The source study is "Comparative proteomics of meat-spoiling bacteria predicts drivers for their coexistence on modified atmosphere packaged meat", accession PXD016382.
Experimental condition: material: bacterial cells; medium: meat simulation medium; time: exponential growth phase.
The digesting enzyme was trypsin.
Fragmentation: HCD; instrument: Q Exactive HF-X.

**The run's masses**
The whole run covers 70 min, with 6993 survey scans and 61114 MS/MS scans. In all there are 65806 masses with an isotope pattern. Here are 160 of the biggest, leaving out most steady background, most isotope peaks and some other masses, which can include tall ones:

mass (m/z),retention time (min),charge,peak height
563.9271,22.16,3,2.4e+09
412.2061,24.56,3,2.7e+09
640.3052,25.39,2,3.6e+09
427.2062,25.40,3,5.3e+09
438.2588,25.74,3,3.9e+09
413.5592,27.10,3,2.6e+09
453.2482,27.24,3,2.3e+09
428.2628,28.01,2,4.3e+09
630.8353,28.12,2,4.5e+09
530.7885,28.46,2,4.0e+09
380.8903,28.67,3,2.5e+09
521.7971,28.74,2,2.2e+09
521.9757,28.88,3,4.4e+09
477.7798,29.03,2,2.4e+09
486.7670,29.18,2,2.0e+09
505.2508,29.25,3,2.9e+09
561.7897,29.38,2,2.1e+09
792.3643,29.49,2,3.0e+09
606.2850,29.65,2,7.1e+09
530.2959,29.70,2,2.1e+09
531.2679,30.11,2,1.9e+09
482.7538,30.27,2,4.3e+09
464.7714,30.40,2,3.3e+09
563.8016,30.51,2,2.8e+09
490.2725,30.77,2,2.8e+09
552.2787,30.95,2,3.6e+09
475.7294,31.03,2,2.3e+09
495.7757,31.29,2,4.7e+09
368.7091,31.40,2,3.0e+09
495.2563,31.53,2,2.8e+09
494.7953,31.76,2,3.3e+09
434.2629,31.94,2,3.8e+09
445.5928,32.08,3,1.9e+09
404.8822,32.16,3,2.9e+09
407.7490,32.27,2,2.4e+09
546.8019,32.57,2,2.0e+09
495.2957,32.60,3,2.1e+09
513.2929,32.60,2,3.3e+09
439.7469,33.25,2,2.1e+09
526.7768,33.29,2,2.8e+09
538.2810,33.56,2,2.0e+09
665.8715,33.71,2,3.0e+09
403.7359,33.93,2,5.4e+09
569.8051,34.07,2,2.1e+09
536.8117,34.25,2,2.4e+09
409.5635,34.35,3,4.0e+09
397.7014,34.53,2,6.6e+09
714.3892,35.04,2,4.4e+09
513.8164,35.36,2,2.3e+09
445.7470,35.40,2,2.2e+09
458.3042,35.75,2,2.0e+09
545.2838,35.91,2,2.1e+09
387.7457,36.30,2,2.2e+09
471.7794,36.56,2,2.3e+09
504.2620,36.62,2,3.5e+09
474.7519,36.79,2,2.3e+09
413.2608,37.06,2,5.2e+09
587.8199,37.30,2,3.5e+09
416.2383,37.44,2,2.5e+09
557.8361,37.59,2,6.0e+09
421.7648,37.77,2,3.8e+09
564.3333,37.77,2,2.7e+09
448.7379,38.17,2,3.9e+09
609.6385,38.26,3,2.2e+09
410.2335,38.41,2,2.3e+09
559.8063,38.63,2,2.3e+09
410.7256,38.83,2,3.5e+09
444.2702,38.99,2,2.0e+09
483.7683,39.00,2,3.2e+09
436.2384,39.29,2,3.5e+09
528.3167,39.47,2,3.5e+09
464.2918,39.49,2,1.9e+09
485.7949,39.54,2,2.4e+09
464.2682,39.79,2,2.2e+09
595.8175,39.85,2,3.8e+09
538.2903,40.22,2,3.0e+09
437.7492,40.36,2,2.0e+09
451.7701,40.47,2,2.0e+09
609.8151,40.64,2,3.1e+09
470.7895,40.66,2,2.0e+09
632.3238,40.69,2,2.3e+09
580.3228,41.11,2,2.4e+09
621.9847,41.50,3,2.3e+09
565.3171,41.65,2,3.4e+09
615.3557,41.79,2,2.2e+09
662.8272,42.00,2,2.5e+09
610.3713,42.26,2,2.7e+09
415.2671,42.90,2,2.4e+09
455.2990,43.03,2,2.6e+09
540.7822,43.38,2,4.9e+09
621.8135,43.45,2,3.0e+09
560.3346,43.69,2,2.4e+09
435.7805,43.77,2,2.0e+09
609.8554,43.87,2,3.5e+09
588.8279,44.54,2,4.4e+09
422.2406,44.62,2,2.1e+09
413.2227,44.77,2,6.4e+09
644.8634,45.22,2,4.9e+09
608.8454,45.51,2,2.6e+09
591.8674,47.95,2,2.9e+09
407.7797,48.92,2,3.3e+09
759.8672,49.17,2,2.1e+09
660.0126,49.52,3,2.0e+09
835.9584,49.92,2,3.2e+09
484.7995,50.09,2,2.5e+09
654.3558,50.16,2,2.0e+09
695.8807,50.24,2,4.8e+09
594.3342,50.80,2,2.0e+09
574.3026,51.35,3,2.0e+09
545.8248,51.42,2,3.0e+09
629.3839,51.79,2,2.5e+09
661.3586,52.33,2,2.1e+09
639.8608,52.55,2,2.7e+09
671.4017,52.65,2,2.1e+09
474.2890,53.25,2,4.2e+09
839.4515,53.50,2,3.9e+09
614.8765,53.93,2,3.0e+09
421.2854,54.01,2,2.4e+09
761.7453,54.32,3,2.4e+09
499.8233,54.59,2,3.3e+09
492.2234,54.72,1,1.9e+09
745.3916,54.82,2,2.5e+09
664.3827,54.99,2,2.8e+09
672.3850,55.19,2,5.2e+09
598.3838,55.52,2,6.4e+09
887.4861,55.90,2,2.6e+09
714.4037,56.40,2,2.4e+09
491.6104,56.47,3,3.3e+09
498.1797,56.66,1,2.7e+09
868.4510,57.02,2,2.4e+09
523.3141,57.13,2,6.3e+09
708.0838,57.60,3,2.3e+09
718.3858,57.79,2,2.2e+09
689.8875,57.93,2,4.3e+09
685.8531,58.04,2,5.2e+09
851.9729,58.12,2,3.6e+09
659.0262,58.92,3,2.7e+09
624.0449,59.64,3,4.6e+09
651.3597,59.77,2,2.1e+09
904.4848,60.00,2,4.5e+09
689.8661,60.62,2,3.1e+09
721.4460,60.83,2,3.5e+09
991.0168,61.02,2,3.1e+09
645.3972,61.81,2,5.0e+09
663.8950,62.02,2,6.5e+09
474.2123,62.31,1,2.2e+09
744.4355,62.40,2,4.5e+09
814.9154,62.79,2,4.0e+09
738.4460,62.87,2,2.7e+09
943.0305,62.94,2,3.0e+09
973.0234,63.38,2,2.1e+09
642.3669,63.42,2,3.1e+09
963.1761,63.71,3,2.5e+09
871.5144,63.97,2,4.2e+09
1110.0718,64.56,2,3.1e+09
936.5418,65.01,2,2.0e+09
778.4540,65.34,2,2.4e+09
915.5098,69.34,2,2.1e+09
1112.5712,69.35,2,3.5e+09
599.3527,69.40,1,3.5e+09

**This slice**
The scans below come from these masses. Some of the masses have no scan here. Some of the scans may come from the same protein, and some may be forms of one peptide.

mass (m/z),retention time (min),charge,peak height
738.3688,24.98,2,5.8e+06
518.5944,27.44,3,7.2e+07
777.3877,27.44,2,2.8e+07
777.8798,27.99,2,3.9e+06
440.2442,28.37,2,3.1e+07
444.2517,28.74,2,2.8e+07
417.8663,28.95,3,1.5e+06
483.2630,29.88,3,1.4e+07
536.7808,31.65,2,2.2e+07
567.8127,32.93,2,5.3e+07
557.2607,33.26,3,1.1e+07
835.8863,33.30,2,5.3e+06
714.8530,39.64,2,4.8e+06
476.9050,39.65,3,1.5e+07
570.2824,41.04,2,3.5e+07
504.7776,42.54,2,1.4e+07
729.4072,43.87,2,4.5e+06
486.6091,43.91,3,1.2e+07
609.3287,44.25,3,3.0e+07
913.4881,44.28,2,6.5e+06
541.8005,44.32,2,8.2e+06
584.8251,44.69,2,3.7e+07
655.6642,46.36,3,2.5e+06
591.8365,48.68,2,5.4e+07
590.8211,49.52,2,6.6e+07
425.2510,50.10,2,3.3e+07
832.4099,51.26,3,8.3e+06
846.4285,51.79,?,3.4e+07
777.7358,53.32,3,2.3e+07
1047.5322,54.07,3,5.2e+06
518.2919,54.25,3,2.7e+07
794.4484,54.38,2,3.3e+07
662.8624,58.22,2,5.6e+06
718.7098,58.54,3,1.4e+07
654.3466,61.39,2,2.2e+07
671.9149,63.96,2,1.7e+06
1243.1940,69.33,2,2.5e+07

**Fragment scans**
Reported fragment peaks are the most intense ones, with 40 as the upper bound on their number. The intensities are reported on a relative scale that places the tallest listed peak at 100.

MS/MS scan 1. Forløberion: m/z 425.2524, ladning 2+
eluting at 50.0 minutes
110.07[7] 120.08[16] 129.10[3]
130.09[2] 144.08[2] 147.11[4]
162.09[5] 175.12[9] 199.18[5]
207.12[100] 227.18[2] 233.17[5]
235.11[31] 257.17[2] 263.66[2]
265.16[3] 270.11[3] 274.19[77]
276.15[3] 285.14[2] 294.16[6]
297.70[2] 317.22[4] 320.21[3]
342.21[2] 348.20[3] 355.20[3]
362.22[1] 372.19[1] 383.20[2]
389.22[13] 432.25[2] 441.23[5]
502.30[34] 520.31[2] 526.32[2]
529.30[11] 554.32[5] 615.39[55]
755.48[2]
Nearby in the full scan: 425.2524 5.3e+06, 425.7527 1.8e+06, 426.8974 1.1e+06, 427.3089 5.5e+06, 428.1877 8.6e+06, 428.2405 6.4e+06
Identified fragments: 175.12 y1; 274.19 y2; 389.22 y3; 502.30 y4; 615.39 y5; 235.11 b2; 348.20 b3; 257.17 y2-17; 372.19 y3-17; 207.12 a2; 199.18 int(IL-28); 227.18 int(IL); 342.21 int(ILD); 120.08 imm. F
Best hit: SFILDVR - confident, 98%
Protein: Peptidase S41 (CKN69_10255, A0A7Z8CY17)

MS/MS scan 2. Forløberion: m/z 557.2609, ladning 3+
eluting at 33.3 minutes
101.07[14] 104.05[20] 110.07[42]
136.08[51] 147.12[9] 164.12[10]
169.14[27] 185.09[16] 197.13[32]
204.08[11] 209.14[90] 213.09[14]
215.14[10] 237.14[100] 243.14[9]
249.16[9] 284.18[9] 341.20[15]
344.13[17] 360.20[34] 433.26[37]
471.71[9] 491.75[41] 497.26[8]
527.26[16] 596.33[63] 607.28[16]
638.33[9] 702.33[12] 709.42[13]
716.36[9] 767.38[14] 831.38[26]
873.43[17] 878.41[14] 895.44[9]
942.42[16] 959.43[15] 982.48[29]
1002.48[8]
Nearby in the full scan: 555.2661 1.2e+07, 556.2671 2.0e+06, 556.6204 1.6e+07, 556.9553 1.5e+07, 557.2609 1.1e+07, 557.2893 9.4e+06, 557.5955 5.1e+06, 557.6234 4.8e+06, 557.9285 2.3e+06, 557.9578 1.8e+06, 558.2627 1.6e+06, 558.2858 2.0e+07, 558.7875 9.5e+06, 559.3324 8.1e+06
Identified fragments: 982.48 y8; 491.75 y8^2+; 527.26 y9^2+; 607.28 y10^2+; 213.09 b2; 344.13 b3; 185.09 a2; 101.07 imm. Q; 104.05 imm. M; 110.07 imm. H
Best hit: DPMLC[Carbamidomethyl]APTENHQTR - fairly confident, 90%
Protein: Beta-lactamase-related domain-containing protein (CKN69_01265, A0A7Z8D1U5)
Probably mixed in: HVPVYIQEDM[Oxidation]VGHK [z=3] - 147.12 y1; 237.14 b2; 284.18 y2; 341.20 y3; 433.26 b4; 596.33 b5; 702.33 y6; 709.42 b6; 831.38 y7; 959.43 y8

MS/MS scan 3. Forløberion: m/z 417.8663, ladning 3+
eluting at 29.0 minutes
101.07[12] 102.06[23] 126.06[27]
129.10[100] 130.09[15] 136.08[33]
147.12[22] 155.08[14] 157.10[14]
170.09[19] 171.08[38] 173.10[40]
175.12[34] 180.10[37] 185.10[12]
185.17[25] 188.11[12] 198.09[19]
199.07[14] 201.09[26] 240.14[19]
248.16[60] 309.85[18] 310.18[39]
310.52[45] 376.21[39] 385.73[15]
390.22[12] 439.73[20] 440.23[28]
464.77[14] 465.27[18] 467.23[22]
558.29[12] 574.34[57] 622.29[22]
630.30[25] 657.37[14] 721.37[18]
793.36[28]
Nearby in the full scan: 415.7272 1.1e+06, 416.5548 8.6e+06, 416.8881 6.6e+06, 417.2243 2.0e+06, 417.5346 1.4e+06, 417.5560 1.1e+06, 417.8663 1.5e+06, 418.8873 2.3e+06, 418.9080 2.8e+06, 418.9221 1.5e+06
Identified fragments: 175.12 y1; 467.23 y3; 630.30 y4; 793.36 y5; 201.09 b2; 173.10 a2; 102.06 imm. E; 136.08 imm. Y
Best hit: AEEKYYYER as its M+1 isotope - confident, 99%
Protein: NUDIX hydrolase (CKN69_05905, A0A7Z8G542)

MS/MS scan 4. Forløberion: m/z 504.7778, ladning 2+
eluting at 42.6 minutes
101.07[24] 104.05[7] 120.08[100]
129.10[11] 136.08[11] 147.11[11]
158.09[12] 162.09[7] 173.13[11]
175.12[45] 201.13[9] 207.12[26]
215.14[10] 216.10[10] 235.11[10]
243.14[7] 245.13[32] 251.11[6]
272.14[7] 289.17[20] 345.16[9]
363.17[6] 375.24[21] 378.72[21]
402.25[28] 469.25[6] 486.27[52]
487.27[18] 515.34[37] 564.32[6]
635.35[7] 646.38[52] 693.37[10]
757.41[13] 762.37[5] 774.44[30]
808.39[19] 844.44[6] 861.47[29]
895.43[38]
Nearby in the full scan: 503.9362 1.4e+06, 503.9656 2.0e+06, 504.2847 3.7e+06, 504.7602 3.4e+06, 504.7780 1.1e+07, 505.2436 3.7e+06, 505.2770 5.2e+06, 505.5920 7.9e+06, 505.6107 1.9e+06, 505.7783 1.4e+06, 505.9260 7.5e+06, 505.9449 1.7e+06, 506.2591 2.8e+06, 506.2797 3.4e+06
Identified fragments: 175.12 y1; 289.17 y2; 402.25 y3; 515.34 y4; 646.38 y5; 774.44 y6; 861.47 y7; 235.11 b2; 363.17 b3; 158.09 y1-17; 272.14 y2-17; 757.41 y6-17; 844.44 y7-17; 345.16 b3-18; 207.12 a2; 216.10 int(SQ); 101.07 imm. Q; 104.05 imm. M; 120.08 imm. F
Best hit: FSQMLLNR - confident, 99%
Protein: a variant or close relative of Beta-lactamase-related domain-containing protein (CKN69_01265, A0A7Z8D1U5)

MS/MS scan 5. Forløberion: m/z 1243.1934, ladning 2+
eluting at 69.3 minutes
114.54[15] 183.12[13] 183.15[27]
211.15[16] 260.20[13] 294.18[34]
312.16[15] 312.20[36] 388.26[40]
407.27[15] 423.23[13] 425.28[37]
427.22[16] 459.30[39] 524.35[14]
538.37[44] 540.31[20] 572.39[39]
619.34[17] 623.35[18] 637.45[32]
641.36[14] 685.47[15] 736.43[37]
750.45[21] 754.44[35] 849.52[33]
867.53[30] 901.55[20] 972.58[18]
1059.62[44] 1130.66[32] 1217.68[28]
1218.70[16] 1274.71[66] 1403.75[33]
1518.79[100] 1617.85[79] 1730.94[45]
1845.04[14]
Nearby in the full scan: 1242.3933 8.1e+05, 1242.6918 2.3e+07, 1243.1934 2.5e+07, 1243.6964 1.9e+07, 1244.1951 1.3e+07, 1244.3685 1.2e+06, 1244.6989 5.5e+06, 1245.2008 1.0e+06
Identified fragments: 260.20 y2; 388.26 y4; 459.30 y5; 572.39 y6; 685.47 y7; 901.55 y9; 972.58 y10; 1059.62 y11; 1130.66 y12; 1217.68 y13; 1274.71 y14; 1403.75 y15; 1518.79 y16; 1617.85 y17; 1730.94 y18; 427.22 b4; 540.31 b5; 641.36 b6; 754.44 b7; 867.53 b8; 183.12 b2-18; 312.16 b3-18; 623.35 b6-18; 736.43 b7-18; 849.52 b8-18; 183.15 int(PI-28); 211.15 int(PI); 294.18 int(PIT-18); 312.20 int(PIT); 425.28 int(PITL); 538.37 int(PITLL)
Best hit: VTEPITLLVDEGSASASEILAGALK as its M+1 isotope - confident, 99%
Protein: Peptidase S41 (CKN69_10255, A0A7Z8CY17)

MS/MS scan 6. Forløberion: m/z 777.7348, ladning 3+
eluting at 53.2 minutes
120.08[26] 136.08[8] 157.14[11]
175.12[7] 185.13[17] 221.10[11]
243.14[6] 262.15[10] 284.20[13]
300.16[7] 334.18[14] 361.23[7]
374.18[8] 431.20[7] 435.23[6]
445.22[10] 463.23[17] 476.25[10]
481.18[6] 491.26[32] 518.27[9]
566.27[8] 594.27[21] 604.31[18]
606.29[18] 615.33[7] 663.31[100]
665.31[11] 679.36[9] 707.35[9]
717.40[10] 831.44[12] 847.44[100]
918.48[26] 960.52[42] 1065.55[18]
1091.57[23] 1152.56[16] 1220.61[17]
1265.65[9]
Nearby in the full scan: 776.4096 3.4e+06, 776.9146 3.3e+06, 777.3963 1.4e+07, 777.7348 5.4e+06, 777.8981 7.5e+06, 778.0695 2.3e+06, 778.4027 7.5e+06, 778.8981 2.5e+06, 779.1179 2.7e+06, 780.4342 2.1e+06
Identified fragments: 175.12 y1; 262.15 y2; 361.23 y3; 476.25 y4; 604.31 y5; 717.40 y6; 831.44 y7; 918.48 y8; 1065.55 y9; 185.13 b2; 284.20 b3; 1152.56 b12; 1265.65 b13; 157.14 a2; 300.16 int(LGE); 120.08 imm. F
Best hit: ALVLGEHC[Carbamidomethyl]GSAGLFSNLQDVSR as its M+1 isotope - confident, 99%
Protein: Beta-lactamase-related domain-containing protein (CKN69_01265, A0A7Z8D1U5)

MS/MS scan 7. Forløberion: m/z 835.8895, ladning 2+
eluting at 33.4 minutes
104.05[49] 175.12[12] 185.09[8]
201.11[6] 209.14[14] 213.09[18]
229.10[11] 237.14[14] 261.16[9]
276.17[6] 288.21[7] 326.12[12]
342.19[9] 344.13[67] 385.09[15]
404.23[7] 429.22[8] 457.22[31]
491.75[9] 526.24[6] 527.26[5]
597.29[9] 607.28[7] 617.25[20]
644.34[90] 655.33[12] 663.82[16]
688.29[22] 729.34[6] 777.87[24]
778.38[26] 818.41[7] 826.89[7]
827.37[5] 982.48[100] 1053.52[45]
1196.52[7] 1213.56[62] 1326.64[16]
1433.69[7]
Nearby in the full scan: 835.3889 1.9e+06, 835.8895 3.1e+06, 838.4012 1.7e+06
Identified fragments: 175.12 y1; 276.17 y2; 404.23 y3; 655.33 y5; 982.48 y8; 491.75 y8^2+; 1053.52 y9; 1213.56 y10; 607.28 y10^2+; 1326.64 y11; 663.82 y11^2+; 729.34 y12^2+; 777.87 y13^2+; 213.09 b2; 344.13 b3; 457.22 b4; 617.25 b5; 688.29 b6; 1196.52 y10-17; 326.12 b3-18; 185.09 a2; 429.22 a4; 201.11 int(PM-28); 229.10 int(PM); 342.19 int(PML); 104.05 imm. M; 778.38 y13^2+ 13C
Best hit: DPMLC[Carbamidomethyl]APTENHQTR as its M+1 isotope - confident, 99%
Protein: Beta-lactamase-related domain-containing protein (CKN69_01265, A0A7Z8D1U5)

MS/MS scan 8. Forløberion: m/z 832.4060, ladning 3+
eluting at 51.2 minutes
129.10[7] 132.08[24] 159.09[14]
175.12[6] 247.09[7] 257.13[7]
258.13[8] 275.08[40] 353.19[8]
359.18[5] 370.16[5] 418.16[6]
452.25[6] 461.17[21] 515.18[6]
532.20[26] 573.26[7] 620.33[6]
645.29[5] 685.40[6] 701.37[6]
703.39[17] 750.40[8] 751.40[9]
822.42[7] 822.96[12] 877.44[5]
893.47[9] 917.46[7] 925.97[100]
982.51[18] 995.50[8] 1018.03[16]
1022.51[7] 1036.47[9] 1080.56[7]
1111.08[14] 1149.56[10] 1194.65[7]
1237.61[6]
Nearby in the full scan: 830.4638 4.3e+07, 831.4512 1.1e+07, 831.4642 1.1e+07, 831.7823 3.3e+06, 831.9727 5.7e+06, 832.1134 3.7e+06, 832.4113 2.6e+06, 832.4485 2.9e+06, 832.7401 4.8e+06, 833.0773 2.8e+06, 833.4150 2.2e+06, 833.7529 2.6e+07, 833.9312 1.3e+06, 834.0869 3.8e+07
Identified fragments: 175.12 y1; 822.42 y7; 893.47 y8; 1022.51 y9; 877.44 y16^2+; 925.97 y17^2+; 982.51 y18^2+; 1018.03 y19^2+; 1111.08 y20^2+; 275.08 b2; 461.17 b3; 532.20 b4; 645.29 b5; 917.46 y17-17^2+; 515.18 b4-17; 247.09 a2; 258.13 int(WA); 359.18 int(PGGF); 418.16 int(C[Carbamidomethyl]WA); 159.09 imm. W
Best hit: NC[Carbamidomethyl]WALPGGFVDKQEATTATC[Carbamidomethyl]LR - fairly confident, 90%
Protein: NUDIX hydrolase (CKN69_05905, A0A7Z8G542)

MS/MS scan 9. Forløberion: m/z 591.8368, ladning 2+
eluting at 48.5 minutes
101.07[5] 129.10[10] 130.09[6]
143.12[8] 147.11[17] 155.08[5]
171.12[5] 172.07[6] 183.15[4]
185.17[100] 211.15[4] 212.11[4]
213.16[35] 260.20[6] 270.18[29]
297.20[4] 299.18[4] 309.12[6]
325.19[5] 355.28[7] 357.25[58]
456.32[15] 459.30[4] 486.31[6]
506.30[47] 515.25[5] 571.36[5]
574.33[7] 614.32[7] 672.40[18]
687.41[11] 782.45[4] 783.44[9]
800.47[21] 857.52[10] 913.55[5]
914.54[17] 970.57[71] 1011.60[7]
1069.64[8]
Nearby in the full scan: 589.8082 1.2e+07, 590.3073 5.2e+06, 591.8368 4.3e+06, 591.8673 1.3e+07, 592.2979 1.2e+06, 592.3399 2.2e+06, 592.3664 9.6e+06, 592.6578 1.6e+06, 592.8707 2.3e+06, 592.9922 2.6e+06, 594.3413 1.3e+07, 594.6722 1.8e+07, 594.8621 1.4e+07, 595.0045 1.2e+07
Identified fragments: 147.11 y1; 260.20 y2; 459.30 y4; 574.33 y5; 687.41 y6; 857.52 y8; 914.54 y9; 1011.60 y10; 506.30 y10^2+; 172.07 b2; 129.10 y1-18; 130.09 y1-17; 309.12 b4-17; 212.11 int(PGG); 325.19 int(PGGL); 101.07 imm. Q
Best hit: GNPGGLLDQALK - confident, 99%
Protein: Peptidase S41 (CKN69_10255, A0A7Z8CY17)
Probably mixed in: IVGLQTDVPLK [z=2] - 213.16 b2; 270.18 b3; 357.25 y3; 456.32 y4; 672.40 y6; 800.47 y7; 913.55 y8; 970.57 y9; 1069.64 y10

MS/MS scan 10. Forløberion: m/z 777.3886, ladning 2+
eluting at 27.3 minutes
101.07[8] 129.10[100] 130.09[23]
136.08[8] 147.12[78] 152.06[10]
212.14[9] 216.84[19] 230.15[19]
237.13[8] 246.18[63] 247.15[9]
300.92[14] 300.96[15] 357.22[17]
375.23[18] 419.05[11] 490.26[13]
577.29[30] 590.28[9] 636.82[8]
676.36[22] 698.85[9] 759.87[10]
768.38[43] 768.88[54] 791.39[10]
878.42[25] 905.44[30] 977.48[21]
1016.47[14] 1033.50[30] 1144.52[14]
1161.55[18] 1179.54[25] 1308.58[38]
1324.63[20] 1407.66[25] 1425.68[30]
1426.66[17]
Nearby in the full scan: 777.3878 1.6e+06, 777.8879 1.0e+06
Identified fragments: 147.12 y1; 246.18 y2; 375.23 y3; 490.26 y4; 577.29 y5; 676.36 y6; 791.39 y7; 905.44 y8; 1033.50 y9; 1161.55 y10; 1324.63 y11; 1425.68 y12; 230.15 b2; 878.42 b7; 977.48 b8; 1179.54 b10; 590.28 b10^2+; 1308.58 b11; 1407.66 b12; 129.10 y1-18; 130.09 y1-17; 357.22 y3-18; 1016.47 y9-17; 1144.52 y10-17; 212.14 b2-18; 768.38 prec-18^2+; 768.88 prec-17^2+; 101.07 imm. Q; 136.08 imm. Y
Best hit: KTYQQNDVSDEVK - confident, 99%
Protein: Peptidase S41 (CKN69_10255, A0A7Z8CY17)

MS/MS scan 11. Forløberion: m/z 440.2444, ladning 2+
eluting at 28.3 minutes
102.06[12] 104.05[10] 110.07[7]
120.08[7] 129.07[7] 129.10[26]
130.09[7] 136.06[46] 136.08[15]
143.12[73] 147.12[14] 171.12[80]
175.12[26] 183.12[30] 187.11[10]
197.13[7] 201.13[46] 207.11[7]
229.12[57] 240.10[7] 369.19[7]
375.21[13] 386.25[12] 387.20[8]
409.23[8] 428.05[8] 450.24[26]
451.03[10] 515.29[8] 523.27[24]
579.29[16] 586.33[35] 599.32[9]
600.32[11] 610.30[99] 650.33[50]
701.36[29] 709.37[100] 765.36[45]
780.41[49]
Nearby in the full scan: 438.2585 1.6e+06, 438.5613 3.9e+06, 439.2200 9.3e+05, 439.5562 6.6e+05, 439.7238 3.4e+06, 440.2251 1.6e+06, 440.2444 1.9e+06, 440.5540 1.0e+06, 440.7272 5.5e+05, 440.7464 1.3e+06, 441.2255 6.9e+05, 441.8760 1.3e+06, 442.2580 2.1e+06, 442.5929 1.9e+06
Identified fragments: 175.12 y1; 409.23 y3; 523.27 y4; 610.30 y5; 709.37 y6; 780.41 y7; 171.12 b2; 143.12 a2; 187.11 int(VS); 136.08 imm. Y
Best hit: VAVSNAYR - confident, 99%
Protein: GNAT family N-acetyltransferase (CKN69_08095, A0A5F0MEF1)

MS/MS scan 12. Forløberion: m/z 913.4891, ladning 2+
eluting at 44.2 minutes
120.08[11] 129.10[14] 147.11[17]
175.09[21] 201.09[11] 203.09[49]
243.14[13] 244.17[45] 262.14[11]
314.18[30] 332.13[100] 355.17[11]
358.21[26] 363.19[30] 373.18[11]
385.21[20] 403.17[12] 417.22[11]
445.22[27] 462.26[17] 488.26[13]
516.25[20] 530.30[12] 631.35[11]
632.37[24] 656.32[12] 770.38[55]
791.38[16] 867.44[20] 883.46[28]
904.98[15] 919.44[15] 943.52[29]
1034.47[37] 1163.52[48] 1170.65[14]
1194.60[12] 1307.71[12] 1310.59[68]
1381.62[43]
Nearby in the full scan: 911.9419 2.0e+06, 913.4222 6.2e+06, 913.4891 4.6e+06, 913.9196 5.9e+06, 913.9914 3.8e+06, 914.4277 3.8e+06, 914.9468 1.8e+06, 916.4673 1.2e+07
Identified fragments: 147.11 y1; 262.14 y2; 363.19 y3; 462.26 y4; 632.37 y6; 943.52 y9; 1170.65 y11; 1307.71 y12; 656.32 b6; 883.46 b8; 1194.60 b11; 129.10 y1-18; 904.98 prec-17^2+; 385.21 int(VDGI); 120.08 imm. F
Best hit: AFQTAHNLPVDGIVTDK - confident, 99%
Protein: Peptidase S41 (CKN69_10255, A0A7Z8CY17)
Probably mixed in: MAELAFEDQC[Carbamidomethyl]TTANPK [z=2] - 203.09 b2; 244.17 y2; 332.13 b3; 358.21 y3; 445.22 b4; 516.25 b5; 530.30 y5; 631.35 y6; 791.38 y7; 919.44 y8; 1034.47 y9; 1163.52 y10; 1310.59 y11; 1381.62 y12

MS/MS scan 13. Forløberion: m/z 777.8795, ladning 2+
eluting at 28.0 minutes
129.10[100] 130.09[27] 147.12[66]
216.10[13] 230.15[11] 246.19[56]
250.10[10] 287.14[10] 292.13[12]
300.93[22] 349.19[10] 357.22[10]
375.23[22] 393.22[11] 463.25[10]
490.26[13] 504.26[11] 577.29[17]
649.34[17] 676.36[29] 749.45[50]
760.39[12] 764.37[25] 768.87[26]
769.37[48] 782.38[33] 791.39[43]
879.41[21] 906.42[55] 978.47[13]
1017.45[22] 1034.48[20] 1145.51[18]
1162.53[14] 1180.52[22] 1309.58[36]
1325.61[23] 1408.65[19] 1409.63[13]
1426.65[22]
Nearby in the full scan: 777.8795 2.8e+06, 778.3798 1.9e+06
Against scan 10, this peptide measures about 0.98 Da heavier. Recurring here: that scan's b2, y1, y2, y3, y4, y5, y6 and y7. Shifted by that mass: scan 10's b7 to 879.41, b8 to 978.47, b10 to 1180.52, b11 to 1309.58, b12 to 1408.65.
Identified fragments: 147.12 y1; 246.19 y2; 375.23 y3; 490.26 y4; 577.29 y5; 676.36 y6; 791.39 y7; 906.42 y8; 1034.48 y9; 1162.53 y10; 1325.61 y11; 1426.65 y12; 230.15 b2; 393.22 b3; 649.34 b5; 764.37 b6; 879.41 b7; 978.47 b8; 1180.52 b10; 1309.58 b11; 1408.65 b12; 129.10 y1-18; 130.09 y1-17; 357.22 y3-18; 1017.45 y9-17; 1145.51 y10-17; 1409.63 y12-17; 504.26 b4-17; 768.87 prec-18^2+; 769.37 prec-17^2+; 292.13 int(YQ)
Best hit: KTYQQN[Deamidated]DVSDEVK - confident, 99%
Protein: Peptidase S41 (CKN69_10255, A0A7Z8CY17)

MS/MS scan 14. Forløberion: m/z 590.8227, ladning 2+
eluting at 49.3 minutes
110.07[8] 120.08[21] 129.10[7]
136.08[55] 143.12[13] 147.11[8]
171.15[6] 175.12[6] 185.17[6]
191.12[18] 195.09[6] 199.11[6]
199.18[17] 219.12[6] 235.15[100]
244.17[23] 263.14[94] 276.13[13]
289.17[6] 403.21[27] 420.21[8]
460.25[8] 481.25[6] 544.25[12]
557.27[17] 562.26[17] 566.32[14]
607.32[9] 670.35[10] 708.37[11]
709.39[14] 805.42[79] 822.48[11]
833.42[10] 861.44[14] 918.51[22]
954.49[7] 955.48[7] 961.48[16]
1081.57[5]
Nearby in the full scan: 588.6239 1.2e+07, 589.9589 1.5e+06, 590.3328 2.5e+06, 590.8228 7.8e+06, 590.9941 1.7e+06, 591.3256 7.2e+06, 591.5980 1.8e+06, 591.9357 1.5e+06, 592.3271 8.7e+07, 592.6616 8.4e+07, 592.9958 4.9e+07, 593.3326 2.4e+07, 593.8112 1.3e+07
Identified fragments: 147.11 y1; 244.17 y2; 460.25 y4; 607.32 y5; 708.37 y6; 805.42 y7; 403.21 y7^2+; 918.51 y8; 1081.57 y9; 263.14 b2; 129.10 y1-18; 235.15 a2; 199.11 int(PT); 562.26 int(PTFSE); 120.08 imm. F; 136.08 imm. Y
Best hit: VYLPTFSEPK - confident, 99%
Protein: Beta-lactamase-related domain-containing protein (CKN69_01265, A0A7Z8D1U5)

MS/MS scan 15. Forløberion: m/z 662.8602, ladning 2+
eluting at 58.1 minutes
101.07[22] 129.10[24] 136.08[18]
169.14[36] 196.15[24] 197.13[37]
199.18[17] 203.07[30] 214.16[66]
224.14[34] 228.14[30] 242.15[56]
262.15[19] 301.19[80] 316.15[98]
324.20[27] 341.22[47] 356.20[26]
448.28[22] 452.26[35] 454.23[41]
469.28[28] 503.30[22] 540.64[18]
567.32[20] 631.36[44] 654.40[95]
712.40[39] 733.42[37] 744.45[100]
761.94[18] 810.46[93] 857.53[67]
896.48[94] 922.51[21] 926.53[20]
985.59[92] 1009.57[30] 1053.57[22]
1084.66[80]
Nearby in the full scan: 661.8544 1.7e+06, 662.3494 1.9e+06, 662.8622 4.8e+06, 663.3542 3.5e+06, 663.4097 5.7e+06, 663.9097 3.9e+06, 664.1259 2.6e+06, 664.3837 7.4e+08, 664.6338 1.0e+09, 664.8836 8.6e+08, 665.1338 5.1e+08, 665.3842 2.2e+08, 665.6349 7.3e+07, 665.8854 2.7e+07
Identified fragments: 448.28 y4; 733.42 y7; 896.48 y8; 1009.57 y9; 203.07 b2; 316.15 b3; 129.10 y1-18; 136.08 imm. Y
Best hit: SDLLYDVASLTK - fairly confident, 90%
Protein: Beta-lactamase-related domain-containing protein (CKN69_01265, A0A7Z8D1U5)
Probably mixed in: QLVQILQQLSR [z=2] - 242.15 b2; 262.15 y2; 341.22 b3; 469.28 b4; 503.30 y4; 631.36 y5; 744.45 y6; 857.53 y7; 985.59 y8; 1084.66 y9

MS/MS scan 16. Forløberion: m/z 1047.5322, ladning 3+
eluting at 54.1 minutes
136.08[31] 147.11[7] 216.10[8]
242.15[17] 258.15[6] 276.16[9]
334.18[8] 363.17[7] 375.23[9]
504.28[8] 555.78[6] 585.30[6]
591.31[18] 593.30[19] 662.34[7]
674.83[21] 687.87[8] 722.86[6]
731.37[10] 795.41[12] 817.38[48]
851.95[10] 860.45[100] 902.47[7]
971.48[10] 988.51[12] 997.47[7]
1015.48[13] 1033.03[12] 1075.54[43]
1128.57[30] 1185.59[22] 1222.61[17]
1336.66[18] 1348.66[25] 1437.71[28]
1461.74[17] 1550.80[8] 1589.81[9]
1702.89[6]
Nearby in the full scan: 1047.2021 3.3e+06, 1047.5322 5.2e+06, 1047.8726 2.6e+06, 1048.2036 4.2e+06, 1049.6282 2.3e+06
Identified fragments: 147.11 y1; 276.16 y2; 375.23 y3; 504.28 y4; 591.31 y5; 662.34 y6; 860.45 y8; 988.51 y9; 1075.54 y10; 1222.61 y11; 1336.66 y12; 1437.71 y13; 1550.80 y14; 817.38 b7; 1015.48 b9; 1128.57 b10; 1185.59 b11; 593.30 b11^2+; 1348.66 b12; 674.83 b12^2+; 1461.74 b13; 731.37 b13^2+; 1589.81 b14; 795.41 b14^2+; 1702.89 b15; 851.95 b15^2+; 902.47 b16^2+; 1033.03 b18^2+; 258.15 y2-18; 971.48 y9-17; 997.47 b9-18; 555.78 b10-18^2+; 722.86 b13-17^2+; 216.10 int(TN); 242.15 int(IQ); 334.18 int(IGY); 363.17 int(TNF); 585.30 int(PTASEV); 136.08 imm. Y
Best hit: SRLDETDPTIGYIQITNFSQPTASEVEK as its M+1 isotope - confident, 99%
Protein: Peptidase S41 (CKN69_10255, A0A7Z8CY17)

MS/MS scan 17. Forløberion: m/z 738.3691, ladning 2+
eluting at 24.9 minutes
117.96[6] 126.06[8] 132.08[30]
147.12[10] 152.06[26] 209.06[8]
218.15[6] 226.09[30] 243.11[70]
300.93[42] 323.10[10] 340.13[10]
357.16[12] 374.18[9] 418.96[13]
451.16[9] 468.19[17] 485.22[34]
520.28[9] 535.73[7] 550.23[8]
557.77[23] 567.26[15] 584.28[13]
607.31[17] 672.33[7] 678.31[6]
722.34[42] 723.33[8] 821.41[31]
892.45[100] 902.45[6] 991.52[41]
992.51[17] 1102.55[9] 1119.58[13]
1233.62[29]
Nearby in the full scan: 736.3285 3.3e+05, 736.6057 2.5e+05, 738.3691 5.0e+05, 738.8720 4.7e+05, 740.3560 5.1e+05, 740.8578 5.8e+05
Identified fragments: 147.12 y1; 218.15 y2; 520.28 y5; 607.31 y6; 722.34 y7; 821.41 y8; 892.45 y9; 991.52 y10; 1119.58 y11; 1233.62 y12; 243.11 b2; 357.16 b3; 485.22 b4; 584.28 b5; 1102.55 y11-17; 672.33 y13-18^2+; 226.09 b2-17; 340.13 b3-17; 468.19 b4-17; 567.26 b5-17
Best hit: NQNQVAVDSSNTAK - confident, 99%
Protein: Peptidase S41 (CKN69_10255, A0A7Z8CY17)

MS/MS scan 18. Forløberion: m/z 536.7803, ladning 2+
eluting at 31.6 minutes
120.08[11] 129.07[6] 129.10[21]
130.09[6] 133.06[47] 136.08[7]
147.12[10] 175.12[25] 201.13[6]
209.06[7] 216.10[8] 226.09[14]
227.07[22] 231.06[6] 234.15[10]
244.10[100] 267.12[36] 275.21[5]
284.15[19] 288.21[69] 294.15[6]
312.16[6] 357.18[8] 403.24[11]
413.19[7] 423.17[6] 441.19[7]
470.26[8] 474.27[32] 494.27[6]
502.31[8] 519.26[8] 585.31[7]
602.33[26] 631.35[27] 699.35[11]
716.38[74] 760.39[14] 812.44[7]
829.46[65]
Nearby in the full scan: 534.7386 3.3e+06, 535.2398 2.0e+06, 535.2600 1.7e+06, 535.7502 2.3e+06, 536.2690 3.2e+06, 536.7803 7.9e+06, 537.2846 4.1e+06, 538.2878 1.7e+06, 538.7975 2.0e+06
Identified fragments: 175.12 y1; 288.21 y2; 474.27 y4; 602.33 y5; 716.38 y6; 829.46 y7; 244.10 b2; 357.18 b3; 585.31 y5-17; 699.35 y6-17; 812.44 y7-17; 470.26 y8-18^2+; 226.09 b2-18; 227.07 b2-17; 216.10 a2
Best hit: DQLNQGELR - confident, 99%
Protein: Beta-lactamase-related domain-containing protein (CKN69_01265, A0A7Z8D1U5)

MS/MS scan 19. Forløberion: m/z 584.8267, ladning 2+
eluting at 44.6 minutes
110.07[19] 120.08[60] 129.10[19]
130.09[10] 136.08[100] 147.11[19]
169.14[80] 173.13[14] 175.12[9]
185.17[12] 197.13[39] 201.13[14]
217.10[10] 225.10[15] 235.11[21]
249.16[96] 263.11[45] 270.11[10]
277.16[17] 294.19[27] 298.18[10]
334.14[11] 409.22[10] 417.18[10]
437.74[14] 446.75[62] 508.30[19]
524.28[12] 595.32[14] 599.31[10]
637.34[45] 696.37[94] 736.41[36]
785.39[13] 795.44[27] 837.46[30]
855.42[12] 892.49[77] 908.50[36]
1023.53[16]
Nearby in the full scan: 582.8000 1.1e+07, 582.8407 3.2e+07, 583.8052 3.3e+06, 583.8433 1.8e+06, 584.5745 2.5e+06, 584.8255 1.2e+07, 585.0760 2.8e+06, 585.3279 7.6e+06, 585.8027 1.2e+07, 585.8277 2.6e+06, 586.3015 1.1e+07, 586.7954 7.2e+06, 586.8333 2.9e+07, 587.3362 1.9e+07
Identified fragments: 147.11 y1; 294.19 y2; 524.28 y4; 595.32 y5; 696.37 y6; 795.44 y7; 892.49 y8; 446.75 y8^2+; 277.16 b2; 129.10 y1-18; 130.09 y1-17; 437.74 y8-18^2+; 249.16 a2; 169.14 int(PV-28); 173.13 int(VT-28); 197.13 int(PV); 201.13 int(VT); 298.18 int(PVT); 599.31 int(PVTATE); 120.08 imm. F; 136.08 imm. Y
Best hit: LYPVTATEFK - confident, 99%
Protein: GNAT family N-acetyltransferase (CKN69_08095, A0A5F0MEF1)
Probably mixed in: FDATVEVAYR [z=2] - 175.12 y1; 263.11 b2; 334.14 b3; 409.22 y3; 508.30 y4; 637.34 y5; 736.41 y6; 837.46 y7; 908.50 y8; 1023.53 y9

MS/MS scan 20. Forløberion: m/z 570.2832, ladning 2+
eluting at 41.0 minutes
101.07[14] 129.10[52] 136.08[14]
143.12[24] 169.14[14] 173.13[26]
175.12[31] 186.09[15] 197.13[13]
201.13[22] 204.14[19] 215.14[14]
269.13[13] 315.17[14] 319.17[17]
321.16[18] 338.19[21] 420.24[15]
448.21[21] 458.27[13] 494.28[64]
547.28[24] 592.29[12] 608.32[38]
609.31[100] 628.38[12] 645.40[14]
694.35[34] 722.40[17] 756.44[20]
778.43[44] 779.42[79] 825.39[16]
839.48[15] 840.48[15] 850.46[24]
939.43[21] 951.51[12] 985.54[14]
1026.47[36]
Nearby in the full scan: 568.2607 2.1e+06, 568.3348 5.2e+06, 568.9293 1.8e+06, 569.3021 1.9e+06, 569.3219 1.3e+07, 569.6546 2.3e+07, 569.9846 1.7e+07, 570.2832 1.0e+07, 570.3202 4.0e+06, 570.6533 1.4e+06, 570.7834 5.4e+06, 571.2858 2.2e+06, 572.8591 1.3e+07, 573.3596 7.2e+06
Identified fragments: 204.14 y2; 319.17 y3; 448.21 y4; 547.28 y5; 694.35 y6; 825.39 y7; 939.43 y8; 1026.47 y9; 201.13 b2; 315.17 b3; 129.10 y1-18; 173.13 a2
Best hit: ISNMFVEDGK - confident, 99%
Protein: Peptidase S41 (CKN69_10255, A0A7Z8CY17)
Probably mixed in: KLSEIGQTAGLNGVYR [z=3] - 175.12 y1; 338.19 y2; 458.27 b4; 494.28 y4; 608.32 y5; 628.38 b6; 756.44 b7; 778.43 y7; 985.54 b10

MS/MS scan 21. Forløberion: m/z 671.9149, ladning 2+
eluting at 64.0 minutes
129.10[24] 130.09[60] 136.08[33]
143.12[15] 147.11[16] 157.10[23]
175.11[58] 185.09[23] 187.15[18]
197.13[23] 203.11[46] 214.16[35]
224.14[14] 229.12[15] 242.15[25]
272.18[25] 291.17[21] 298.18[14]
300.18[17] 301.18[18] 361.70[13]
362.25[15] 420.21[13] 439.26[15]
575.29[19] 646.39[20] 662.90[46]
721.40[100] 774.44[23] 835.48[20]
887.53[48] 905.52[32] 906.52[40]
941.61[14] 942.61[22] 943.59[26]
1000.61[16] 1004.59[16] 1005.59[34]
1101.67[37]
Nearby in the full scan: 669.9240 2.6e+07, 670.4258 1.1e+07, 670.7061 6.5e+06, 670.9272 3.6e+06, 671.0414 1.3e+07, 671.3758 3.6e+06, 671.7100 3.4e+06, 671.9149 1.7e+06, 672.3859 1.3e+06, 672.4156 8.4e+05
Identified fragments: 147.11 y1; 291.17 y3; 420.21 y4; 646.39 y6; 774.44 y7; 887.53 y8; 1000.61 y9; 1101.67 y10; 242.15 b2; 129.10 y1-18; 130.09 y1-17; 224.14 b2-18; 439.26 b4-17; 214.16 a2; 662.90 prec-18^2+
Best hit: QLTILQLLESGK - fairly confident, 90%
Protein: HTH domain-containing protein (CKN69_05245, A0A7Z8CZH2)
Probably mixed in: TTLDLADYLVAIPFDSKK [z=3] - 203.11 b2; 362.25 y3; 721.40 y6; 905.52 y8; 1004.59 y9

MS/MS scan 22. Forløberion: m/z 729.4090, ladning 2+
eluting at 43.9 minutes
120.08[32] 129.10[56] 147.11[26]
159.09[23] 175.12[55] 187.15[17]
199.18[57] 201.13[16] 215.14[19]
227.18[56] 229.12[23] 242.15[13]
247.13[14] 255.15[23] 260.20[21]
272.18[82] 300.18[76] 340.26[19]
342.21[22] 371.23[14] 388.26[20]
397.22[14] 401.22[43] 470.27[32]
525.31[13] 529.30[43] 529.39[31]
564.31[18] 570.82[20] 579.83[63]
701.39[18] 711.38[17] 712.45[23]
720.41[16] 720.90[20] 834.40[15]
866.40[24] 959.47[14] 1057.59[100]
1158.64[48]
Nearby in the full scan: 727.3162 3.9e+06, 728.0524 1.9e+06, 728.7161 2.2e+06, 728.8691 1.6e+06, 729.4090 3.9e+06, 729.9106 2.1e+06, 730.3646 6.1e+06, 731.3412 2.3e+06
Identified fragments: 147.11 y1; 1057.59 y9; 529.30 y9^2+; 1158.64 y10; 579.83 y10^2+; 300.18 b2; 401.22 b3; 129.10 y1-18; 570.82 y10-18^2+; 159.09 a1; 272.18 a2
Best hit: WLTPSGQWINKK - fairly confident, 90%
Protein: Peptidase S41 (CKN69_10255, A0A7Z8CY17)

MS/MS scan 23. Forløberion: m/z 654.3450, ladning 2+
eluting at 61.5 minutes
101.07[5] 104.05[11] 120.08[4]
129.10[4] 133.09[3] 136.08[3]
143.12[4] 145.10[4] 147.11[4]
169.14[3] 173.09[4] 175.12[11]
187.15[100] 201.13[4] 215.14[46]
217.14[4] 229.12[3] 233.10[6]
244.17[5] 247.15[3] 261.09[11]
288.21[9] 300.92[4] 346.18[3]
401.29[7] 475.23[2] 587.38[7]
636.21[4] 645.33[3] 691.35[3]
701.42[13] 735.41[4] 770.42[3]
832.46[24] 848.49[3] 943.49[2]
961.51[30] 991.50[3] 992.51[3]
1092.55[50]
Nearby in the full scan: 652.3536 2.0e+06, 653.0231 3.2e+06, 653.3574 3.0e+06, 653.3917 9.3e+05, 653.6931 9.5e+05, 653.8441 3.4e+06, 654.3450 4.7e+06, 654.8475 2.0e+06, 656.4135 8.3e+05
Identified fragments: none made
Best hit: unknown

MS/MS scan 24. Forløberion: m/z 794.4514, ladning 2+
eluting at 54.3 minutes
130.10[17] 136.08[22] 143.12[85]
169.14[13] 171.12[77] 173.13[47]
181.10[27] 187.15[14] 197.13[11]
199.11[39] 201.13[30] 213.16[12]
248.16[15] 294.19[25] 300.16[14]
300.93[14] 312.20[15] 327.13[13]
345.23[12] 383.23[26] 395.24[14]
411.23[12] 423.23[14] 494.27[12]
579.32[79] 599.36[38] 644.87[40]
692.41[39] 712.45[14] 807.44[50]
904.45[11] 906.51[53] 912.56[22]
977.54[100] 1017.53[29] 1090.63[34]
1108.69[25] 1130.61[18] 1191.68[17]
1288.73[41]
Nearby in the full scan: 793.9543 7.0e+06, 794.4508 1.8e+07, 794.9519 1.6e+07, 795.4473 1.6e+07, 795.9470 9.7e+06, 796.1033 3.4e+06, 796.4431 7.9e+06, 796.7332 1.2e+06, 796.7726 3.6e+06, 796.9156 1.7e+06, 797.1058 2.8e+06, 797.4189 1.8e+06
Identified fragments: 248.16 y2; 411.23 y3; 579.32 y5; 692.41 y6; 807.44 y7; 906.51 y8; 977.54 y9; 1090.63 y10; 1191.68 y11; 1288.73 y12; 644.87 y12^2+; 171.12 b2; 300.16 b3; 143.12 a2; 181.10 int(PT-18); 199.11 int(PT); 294.19 int(PTI-18); 312.20 int(PTI); 383.23 int(PTIA); 136.08 imm. Y
Best hit: GIEPTIAVDLPAYTK - fairly confident, 90%
Protein: Peptidase S41 (CKN69_10255, A0A7Z8CY17)

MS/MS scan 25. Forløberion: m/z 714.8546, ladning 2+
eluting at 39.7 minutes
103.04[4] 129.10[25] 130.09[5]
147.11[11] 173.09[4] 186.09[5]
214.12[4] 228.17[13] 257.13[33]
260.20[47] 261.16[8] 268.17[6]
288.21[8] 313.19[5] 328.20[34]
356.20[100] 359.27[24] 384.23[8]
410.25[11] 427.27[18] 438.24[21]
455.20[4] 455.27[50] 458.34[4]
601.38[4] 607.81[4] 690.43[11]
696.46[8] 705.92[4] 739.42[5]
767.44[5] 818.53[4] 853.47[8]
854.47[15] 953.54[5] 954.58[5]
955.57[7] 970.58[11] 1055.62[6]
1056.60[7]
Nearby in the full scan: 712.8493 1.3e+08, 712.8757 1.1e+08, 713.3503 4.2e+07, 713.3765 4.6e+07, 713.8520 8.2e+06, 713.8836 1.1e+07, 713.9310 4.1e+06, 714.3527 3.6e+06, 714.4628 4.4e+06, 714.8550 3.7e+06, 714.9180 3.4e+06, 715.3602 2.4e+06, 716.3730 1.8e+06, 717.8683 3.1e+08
Identified fragments: 147.11 y1; 261.16 y2; 607.81 y11^2+; 130.09 y1-17
Best hit: VDDHDMAGLTLNK - fairly confident, 90%
Protein: Peptidase S41 (CKN69_10255, A0A7Z8CY17)

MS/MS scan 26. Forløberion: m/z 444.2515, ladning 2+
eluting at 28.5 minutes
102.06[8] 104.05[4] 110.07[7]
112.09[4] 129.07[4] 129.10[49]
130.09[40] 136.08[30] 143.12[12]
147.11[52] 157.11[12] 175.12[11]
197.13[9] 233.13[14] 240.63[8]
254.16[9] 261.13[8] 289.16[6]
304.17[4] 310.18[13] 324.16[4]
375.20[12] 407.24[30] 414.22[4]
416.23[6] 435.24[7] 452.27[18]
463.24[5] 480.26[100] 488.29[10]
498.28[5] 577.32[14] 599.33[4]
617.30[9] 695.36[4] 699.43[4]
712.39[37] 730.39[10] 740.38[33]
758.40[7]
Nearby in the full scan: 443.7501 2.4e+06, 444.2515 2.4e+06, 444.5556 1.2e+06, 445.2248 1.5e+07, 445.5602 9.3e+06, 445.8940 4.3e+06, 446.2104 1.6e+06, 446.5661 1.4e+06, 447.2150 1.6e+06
Identified fragments: none made
Best hit: unassigned

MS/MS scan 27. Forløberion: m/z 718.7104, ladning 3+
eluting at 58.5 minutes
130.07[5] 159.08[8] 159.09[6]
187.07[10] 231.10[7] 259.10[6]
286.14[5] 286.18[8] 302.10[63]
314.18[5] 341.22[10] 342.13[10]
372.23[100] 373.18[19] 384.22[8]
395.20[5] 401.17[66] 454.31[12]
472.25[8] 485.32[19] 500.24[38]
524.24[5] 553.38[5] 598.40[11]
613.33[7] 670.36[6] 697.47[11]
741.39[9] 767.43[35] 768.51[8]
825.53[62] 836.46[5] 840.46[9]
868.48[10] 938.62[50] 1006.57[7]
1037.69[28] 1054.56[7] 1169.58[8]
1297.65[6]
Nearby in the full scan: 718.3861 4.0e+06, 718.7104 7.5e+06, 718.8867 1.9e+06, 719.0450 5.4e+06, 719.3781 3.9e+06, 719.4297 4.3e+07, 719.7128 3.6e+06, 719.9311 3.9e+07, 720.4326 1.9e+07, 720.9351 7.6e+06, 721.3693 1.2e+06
Identified fragments: 767.43 y7; 384.22 y7^2+; 868.48 y8; 1054.56 y9; 1169.58 y10; 1297.65 y11; 259.10 b2; 342.13 b3-18; 231.10 a2; 159.09 imm. W
Best hit: EETVTALIQDWTPSGTLHR - fairly confident, 90%
Protein: Beta-lactamase-related domain-containing protein (CKN69_01265, A0A7Z8D1U5)
Probably mixed in: DADVVIGAVLIPGAK [z=2] - 187.07 b2; 302.10 b3; 372.23 y4; 401.17 b4; 485.32 y5; 500.24 b5; 598.40 y6; 613.33 b6; 697.47 y7; 741.39 b8; 768.51 y8; 825.53 y9; 840.46 b9; 938.62 y10; 1037.69 y11

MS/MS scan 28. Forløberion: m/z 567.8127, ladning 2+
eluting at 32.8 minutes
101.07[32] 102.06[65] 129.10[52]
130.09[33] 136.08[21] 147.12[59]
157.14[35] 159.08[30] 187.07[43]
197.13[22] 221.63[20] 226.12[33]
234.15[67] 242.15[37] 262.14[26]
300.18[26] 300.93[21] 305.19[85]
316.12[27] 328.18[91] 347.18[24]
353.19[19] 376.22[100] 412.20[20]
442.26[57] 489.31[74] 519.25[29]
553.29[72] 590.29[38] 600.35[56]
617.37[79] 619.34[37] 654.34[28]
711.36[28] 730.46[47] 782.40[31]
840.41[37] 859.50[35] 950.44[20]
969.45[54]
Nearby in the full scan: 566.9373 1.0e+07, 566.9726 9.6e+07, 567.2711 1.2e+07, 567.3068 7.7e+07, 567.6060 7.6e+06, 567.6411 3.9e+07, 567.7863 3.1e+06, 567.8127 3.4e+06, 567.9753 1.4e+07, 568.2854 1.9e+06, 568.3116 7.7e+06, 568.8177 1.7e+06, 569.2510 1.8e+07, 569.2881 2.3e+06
Identified fragments: 147.12 y1; 305.19 y3; 130.09 y1-17; 102.06 a1
Best hit: ESANTTIIGTK - tentative, 55% / RFELRNGDK - doubtful, 5%
Protein: Peptidase S41 (CKN69_10255, A0A7Z8CY17), if the peptide is right

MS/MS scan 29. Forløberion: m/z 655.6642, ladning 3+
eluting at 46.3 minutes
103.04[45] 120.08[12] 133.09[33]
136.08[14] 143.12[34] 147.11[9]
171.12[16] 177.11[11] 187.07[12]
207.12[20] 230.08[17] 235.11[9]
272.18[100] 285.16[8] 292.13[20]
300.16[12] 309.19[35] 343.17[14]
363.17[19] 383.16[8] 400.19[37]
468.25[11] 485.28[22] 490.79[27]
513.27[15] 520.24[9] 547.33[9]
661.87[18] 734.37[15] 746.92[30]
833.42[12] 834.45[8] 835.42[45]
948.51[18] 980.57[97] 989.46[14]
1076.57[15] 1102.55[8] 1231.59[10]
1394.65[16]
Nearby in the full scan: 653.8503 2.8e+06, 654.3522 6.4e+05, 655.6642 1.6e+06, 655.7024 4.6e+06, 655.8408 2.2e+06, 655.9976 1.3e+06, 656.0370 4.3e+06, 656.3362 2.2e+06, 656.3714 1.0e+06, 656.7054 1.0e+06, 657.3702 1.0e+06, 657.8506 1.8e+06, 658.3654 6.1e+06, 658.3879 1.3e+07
Identified fragments: none made
Best hit: none found

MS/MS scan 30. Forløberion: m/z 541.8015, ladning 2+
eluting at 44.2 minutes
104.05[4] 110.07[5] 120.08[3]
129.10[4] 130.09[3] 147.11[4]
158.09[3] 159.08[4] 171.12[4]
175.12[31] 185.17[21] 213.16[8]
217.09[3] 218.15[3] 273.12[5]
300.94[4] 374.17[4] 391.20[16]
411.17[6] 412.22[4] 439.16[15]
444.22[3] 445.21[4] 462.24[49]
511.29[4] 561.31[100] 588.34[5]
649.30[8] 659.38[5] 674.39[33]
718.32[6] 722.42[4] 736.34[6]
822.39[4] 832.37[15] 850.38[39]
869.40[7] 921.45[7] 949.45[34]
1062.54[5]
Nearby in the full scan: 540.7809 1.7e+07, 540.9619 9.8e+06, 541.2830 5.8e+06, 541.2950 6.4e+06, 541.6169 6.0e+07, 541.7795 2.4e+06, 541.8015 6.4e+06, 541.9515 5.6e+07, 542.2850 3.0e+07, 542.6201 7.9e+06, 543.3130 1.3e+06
Identified fragments: 147.11 y1; 722.42 y6; 159.08 b2; 130.09 y1-17; 120.08 imm. F
Best hit: GTTTFDVTLK - fairly confident, 90%
Protein: Peptidase S41 (CKN69_10255, A0A7Z8CY17)

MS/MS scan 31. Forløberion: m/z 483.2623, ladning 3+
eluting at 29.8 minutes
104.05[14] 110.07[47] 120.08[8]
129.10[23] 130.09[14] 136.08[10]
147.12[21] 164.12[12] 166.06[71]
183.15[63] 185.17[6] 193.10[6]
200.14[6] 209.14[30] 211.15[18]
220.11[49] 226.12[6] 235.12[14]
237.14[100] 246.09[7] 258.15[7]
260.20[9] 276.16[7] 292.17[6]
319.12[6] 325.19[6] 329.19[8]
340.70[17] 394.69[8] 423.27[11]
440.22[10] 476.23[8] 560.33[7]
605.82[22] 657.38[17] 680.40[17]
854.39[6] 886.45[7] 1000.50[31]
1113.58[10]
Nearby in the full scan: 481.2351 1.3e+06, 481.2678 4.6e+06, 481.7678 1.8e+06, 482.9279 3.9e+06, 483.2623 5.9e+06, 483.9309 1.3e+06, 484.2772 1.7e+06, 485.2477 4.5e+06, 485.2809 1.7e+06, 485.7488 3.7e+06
Identified fragments: 147.12 y1; 260.20 y2; 423.27 y3; 560.33 y4; 657.38 y5; 329.19 y5^2+; 886.45 y7; 1000.50 y8; 1113.58 y9; 605.82 y10^2+; 237.14 b2; 129.10 y1-18; 130.09 y1-17; 209.14 a2; 183.15 int(PI-28); 211.15 int(PI); 235.12 int(HP); 325.19 int(PIN); 440.22 int(PIND); 110.07 imm. H; 136.08 imm. Y
Best hit: VHPINDNPHYLK as its M+1 isotope - confident, 99%
Protein: Beta-lactamase-related domain-containing protein (CKN69_01265, A0A7Z8D1U5)

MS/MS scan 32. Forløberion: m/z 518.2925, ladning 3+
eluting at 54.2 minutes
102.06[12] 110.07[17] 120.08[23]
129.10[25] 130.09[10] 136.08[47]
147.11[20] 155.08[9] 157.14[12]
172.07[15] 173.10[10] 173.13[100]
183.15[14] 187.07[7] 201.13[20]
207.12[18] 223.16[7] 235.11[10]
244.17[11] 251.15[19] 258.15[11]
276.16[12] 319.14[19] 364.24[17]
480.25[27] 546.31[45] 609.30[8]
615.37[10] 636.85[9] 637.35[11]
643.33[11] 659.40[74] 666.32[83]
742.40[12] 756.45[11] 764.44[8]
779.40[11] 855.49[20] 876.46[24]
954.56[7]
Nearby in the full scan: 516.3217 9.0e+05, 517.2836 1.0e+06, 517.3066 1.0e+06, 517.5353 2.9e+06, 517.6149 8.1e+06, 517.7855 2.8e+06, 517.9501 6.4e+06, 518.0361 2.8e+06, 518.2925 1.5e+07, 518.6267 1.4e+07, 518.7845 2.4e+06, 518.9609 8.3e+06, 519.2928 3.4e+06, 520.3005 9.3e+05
Identified fragments: 147.11 y1; 276.16 y2; 480.25 y4; 609.30 y5; 666.32 y6; 779.40 y7; 876.46 y8; 129.10 y1-18; 130.09 y1-17; 258.15 y2-18; 546.31 b5-18; 659.40 b6-18; 756.45 b7-18; 102.06 a1; 173.10 a2; 187.07 int(GE); 223.16 int(LH-28); 251.15 int(LH); 364.24 int(LLH); 110.07 imm. H; 120.08 imm. F
Best hit: EALLHLPIGEGFEK - confident, 99%
Protein: Beta-lactamase-related domain-containing protein (CKN69_01265, A0A7Z8D1U5)

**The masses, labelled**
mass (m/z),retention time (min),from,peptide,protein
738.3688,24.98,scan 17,NQNQVAVDSSNTAK,Peptidase S41 (A0A7Z8CY17)
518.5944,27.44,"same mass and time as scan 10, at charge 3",KTYQQNDVSDEVK,Peptidase S41 (A0A7Z8CY17)
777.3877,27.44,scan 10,KTYQQNDVSDEVK,Peptidase S41 (A0A7Z8CY17)
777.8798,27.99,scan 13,KTYQQN[Deamidated]DVSDEVK,Peptidase S41 (A0A7Z8CY17)
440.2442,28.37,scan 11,VAVSNAYR,GNAT family N-acetyltransferase (A0A5F0MEF1)
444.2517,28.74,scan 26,unlabelled,-
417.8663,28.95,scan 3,AEEKYYYER as its M+1 isotope,NUDIX hydrolase (A0A7Z8G542)
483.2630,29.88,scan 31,VHPINDNPHYLK as its M+1 isotope,Beta-lactamase-related domain-containing protein (A0A7Z8D1U5)
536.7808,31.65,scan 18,DQLNQGELR,Beta-lactamase-related domain-containing protein (A0A7Z8D1U5)
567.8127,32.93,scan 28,ESANTTIIGTK (uncertain),"Peptidase S41 (A0A7Z8CY17), if the peptide is right"
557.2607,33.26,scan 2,DPMLC[Carbamidomethyl]APTENHQTR,Beta-lactamase-related domain-containing protein (A0A7Z8D1U5)
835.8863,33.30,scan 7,DPMLC[Carbamidomethyl]APTENHQTR as its M+1 isotope,Beta-lactamase-related domain-containing protein (A0A7Z8D1U5)
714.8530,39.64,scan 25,VDDHDMAGLTLNK,Peptidase S41 (A0A7Z8CY17)
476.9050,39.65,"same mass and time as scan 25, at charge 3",VDDHDMAGLTLNK,Peptidase S41 (A0A7Z8CY17)
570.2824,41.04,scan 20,ISNMFVEDGK,Peptidase S41 (A0A7Z8CY17)
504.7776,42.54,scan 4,FSQMLLNR,a variant or close relative of Beta-lactamase-related domain-containing protein (A0A7Z8D1U5)
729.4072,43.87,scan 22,WLTPSGQWINKK,Peptidase S41 (A0A7Z8CY17)
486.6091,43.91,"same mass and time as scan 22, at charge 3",WLTPSGQWINKK,Peptidase S41 (A0A7Z8CY17)
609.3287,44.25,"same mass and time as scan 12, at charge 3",AFQTAHNLPVDGIVTDK,Peptidase S41 (A0A7Z8CY17)
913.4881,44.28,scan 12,AFQTAHNLPVDGIVTDK,Peptidase S41 (A0A7Z8CY17)
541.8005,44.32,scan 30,GTTTFDVTLK,Peptidase S41 (A0A7Z8CY17)
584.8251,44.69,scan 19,LYPVTATEFK,GNAT family N-acetyltransferase (A0A5F0MEF1)
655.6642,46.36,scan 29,unlabelled,-
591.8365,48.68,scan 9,GNPGGLLDQALK,Peptidase S41 (A0A7Z8CY17)
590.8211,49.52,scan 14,VYLPTFSEPK,Beta-lactamase-related domain-containing protein (A0A7Z8D1U5)
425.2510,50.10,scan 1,SFILDVR,Peptidase S41 (A0A7Z8CY17)
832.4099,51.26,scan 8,NC[Carbamidomethyl]WALPGGFVDKQEATTATC[Carbamidomethyl]LR,NUDIX hydrolase (A0A7Z8G542)
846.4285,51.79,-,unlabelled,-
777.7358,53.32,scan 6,ALVLGEHC[Carbamidomethyl]GSAGLFSNLQDVSR as its M+1 isotope,Beta-lactamase-related domain-containing protein (A0A7Z8D1U5)
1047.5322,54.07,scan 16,SRLDETDPTIGYIQITNFSQPTASEVEK as its M+1 isotope,Peptidase S41 (A0A7Z8CY17)
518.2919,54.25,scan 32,EALLHLPIGEGFEK,Beta-lactamase-related domain-containing protein (A0A7Z8D1U5)
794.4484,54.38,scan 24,GIEPTIAVDLPAYTK,Peptidase S41 (A0A7Z8CY17)
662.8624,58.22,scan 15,SDLLYDVASLTK,Beta-lactamase-related domain-containing protein (A0A7Z8D1U5)
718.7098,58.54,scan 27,EETVTALIQDWTPSGTLHR,Beta-lactamase-related domain-containing protein (A0A7Z8D1U5)
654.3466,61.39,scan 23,unlabelled,-
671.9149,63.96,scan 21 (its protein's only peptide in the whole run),QLTILQLLESGK,HTH domain-containing protein (A0A7Z8CZH2) (rests on one peptide)
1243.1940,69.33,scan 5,VTEPITLLVDEGSASASEILAGALK as its M+1 isotope,Peptidase S41 (A0A7Z8CY17)

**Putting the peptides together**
- Scans 1, 5, 9, 10, 12, 13, 16, 17, 20, 22, 24, 25 and 30: 12 peptides of Peptidase S41 (CKN69_10255, A0A7Z8CY17). These scans cover residues 44-57, 160-172, 192-201, 212-239, 251-279, 305-329, 366-392, 400-412 and 442-458 of its 488 residues. Scan 28 may belong here too.
- Scans 2, 4, 6, 7, 14, 15, 18, 27, 31 and 32: 9 peptides of Beta-lactamase-related domain-containing protein (CKN69_01265, A0A7Z8D1U5) or of its close relatives.
- Scans 3 and 8: 2 peptides of NUDIX hydrolase (CKN69_05905, A0A7Z8G542). These scans cover residues 7-15 and 69-90 of its 224 residues.
- Scans 11 and 19: 2 peptides of GNAT family N-acetyltransferase (CKN69_08095, A0A5F0MEF1). These scans cover residues 74-83 and 87-94 of its 157 residues.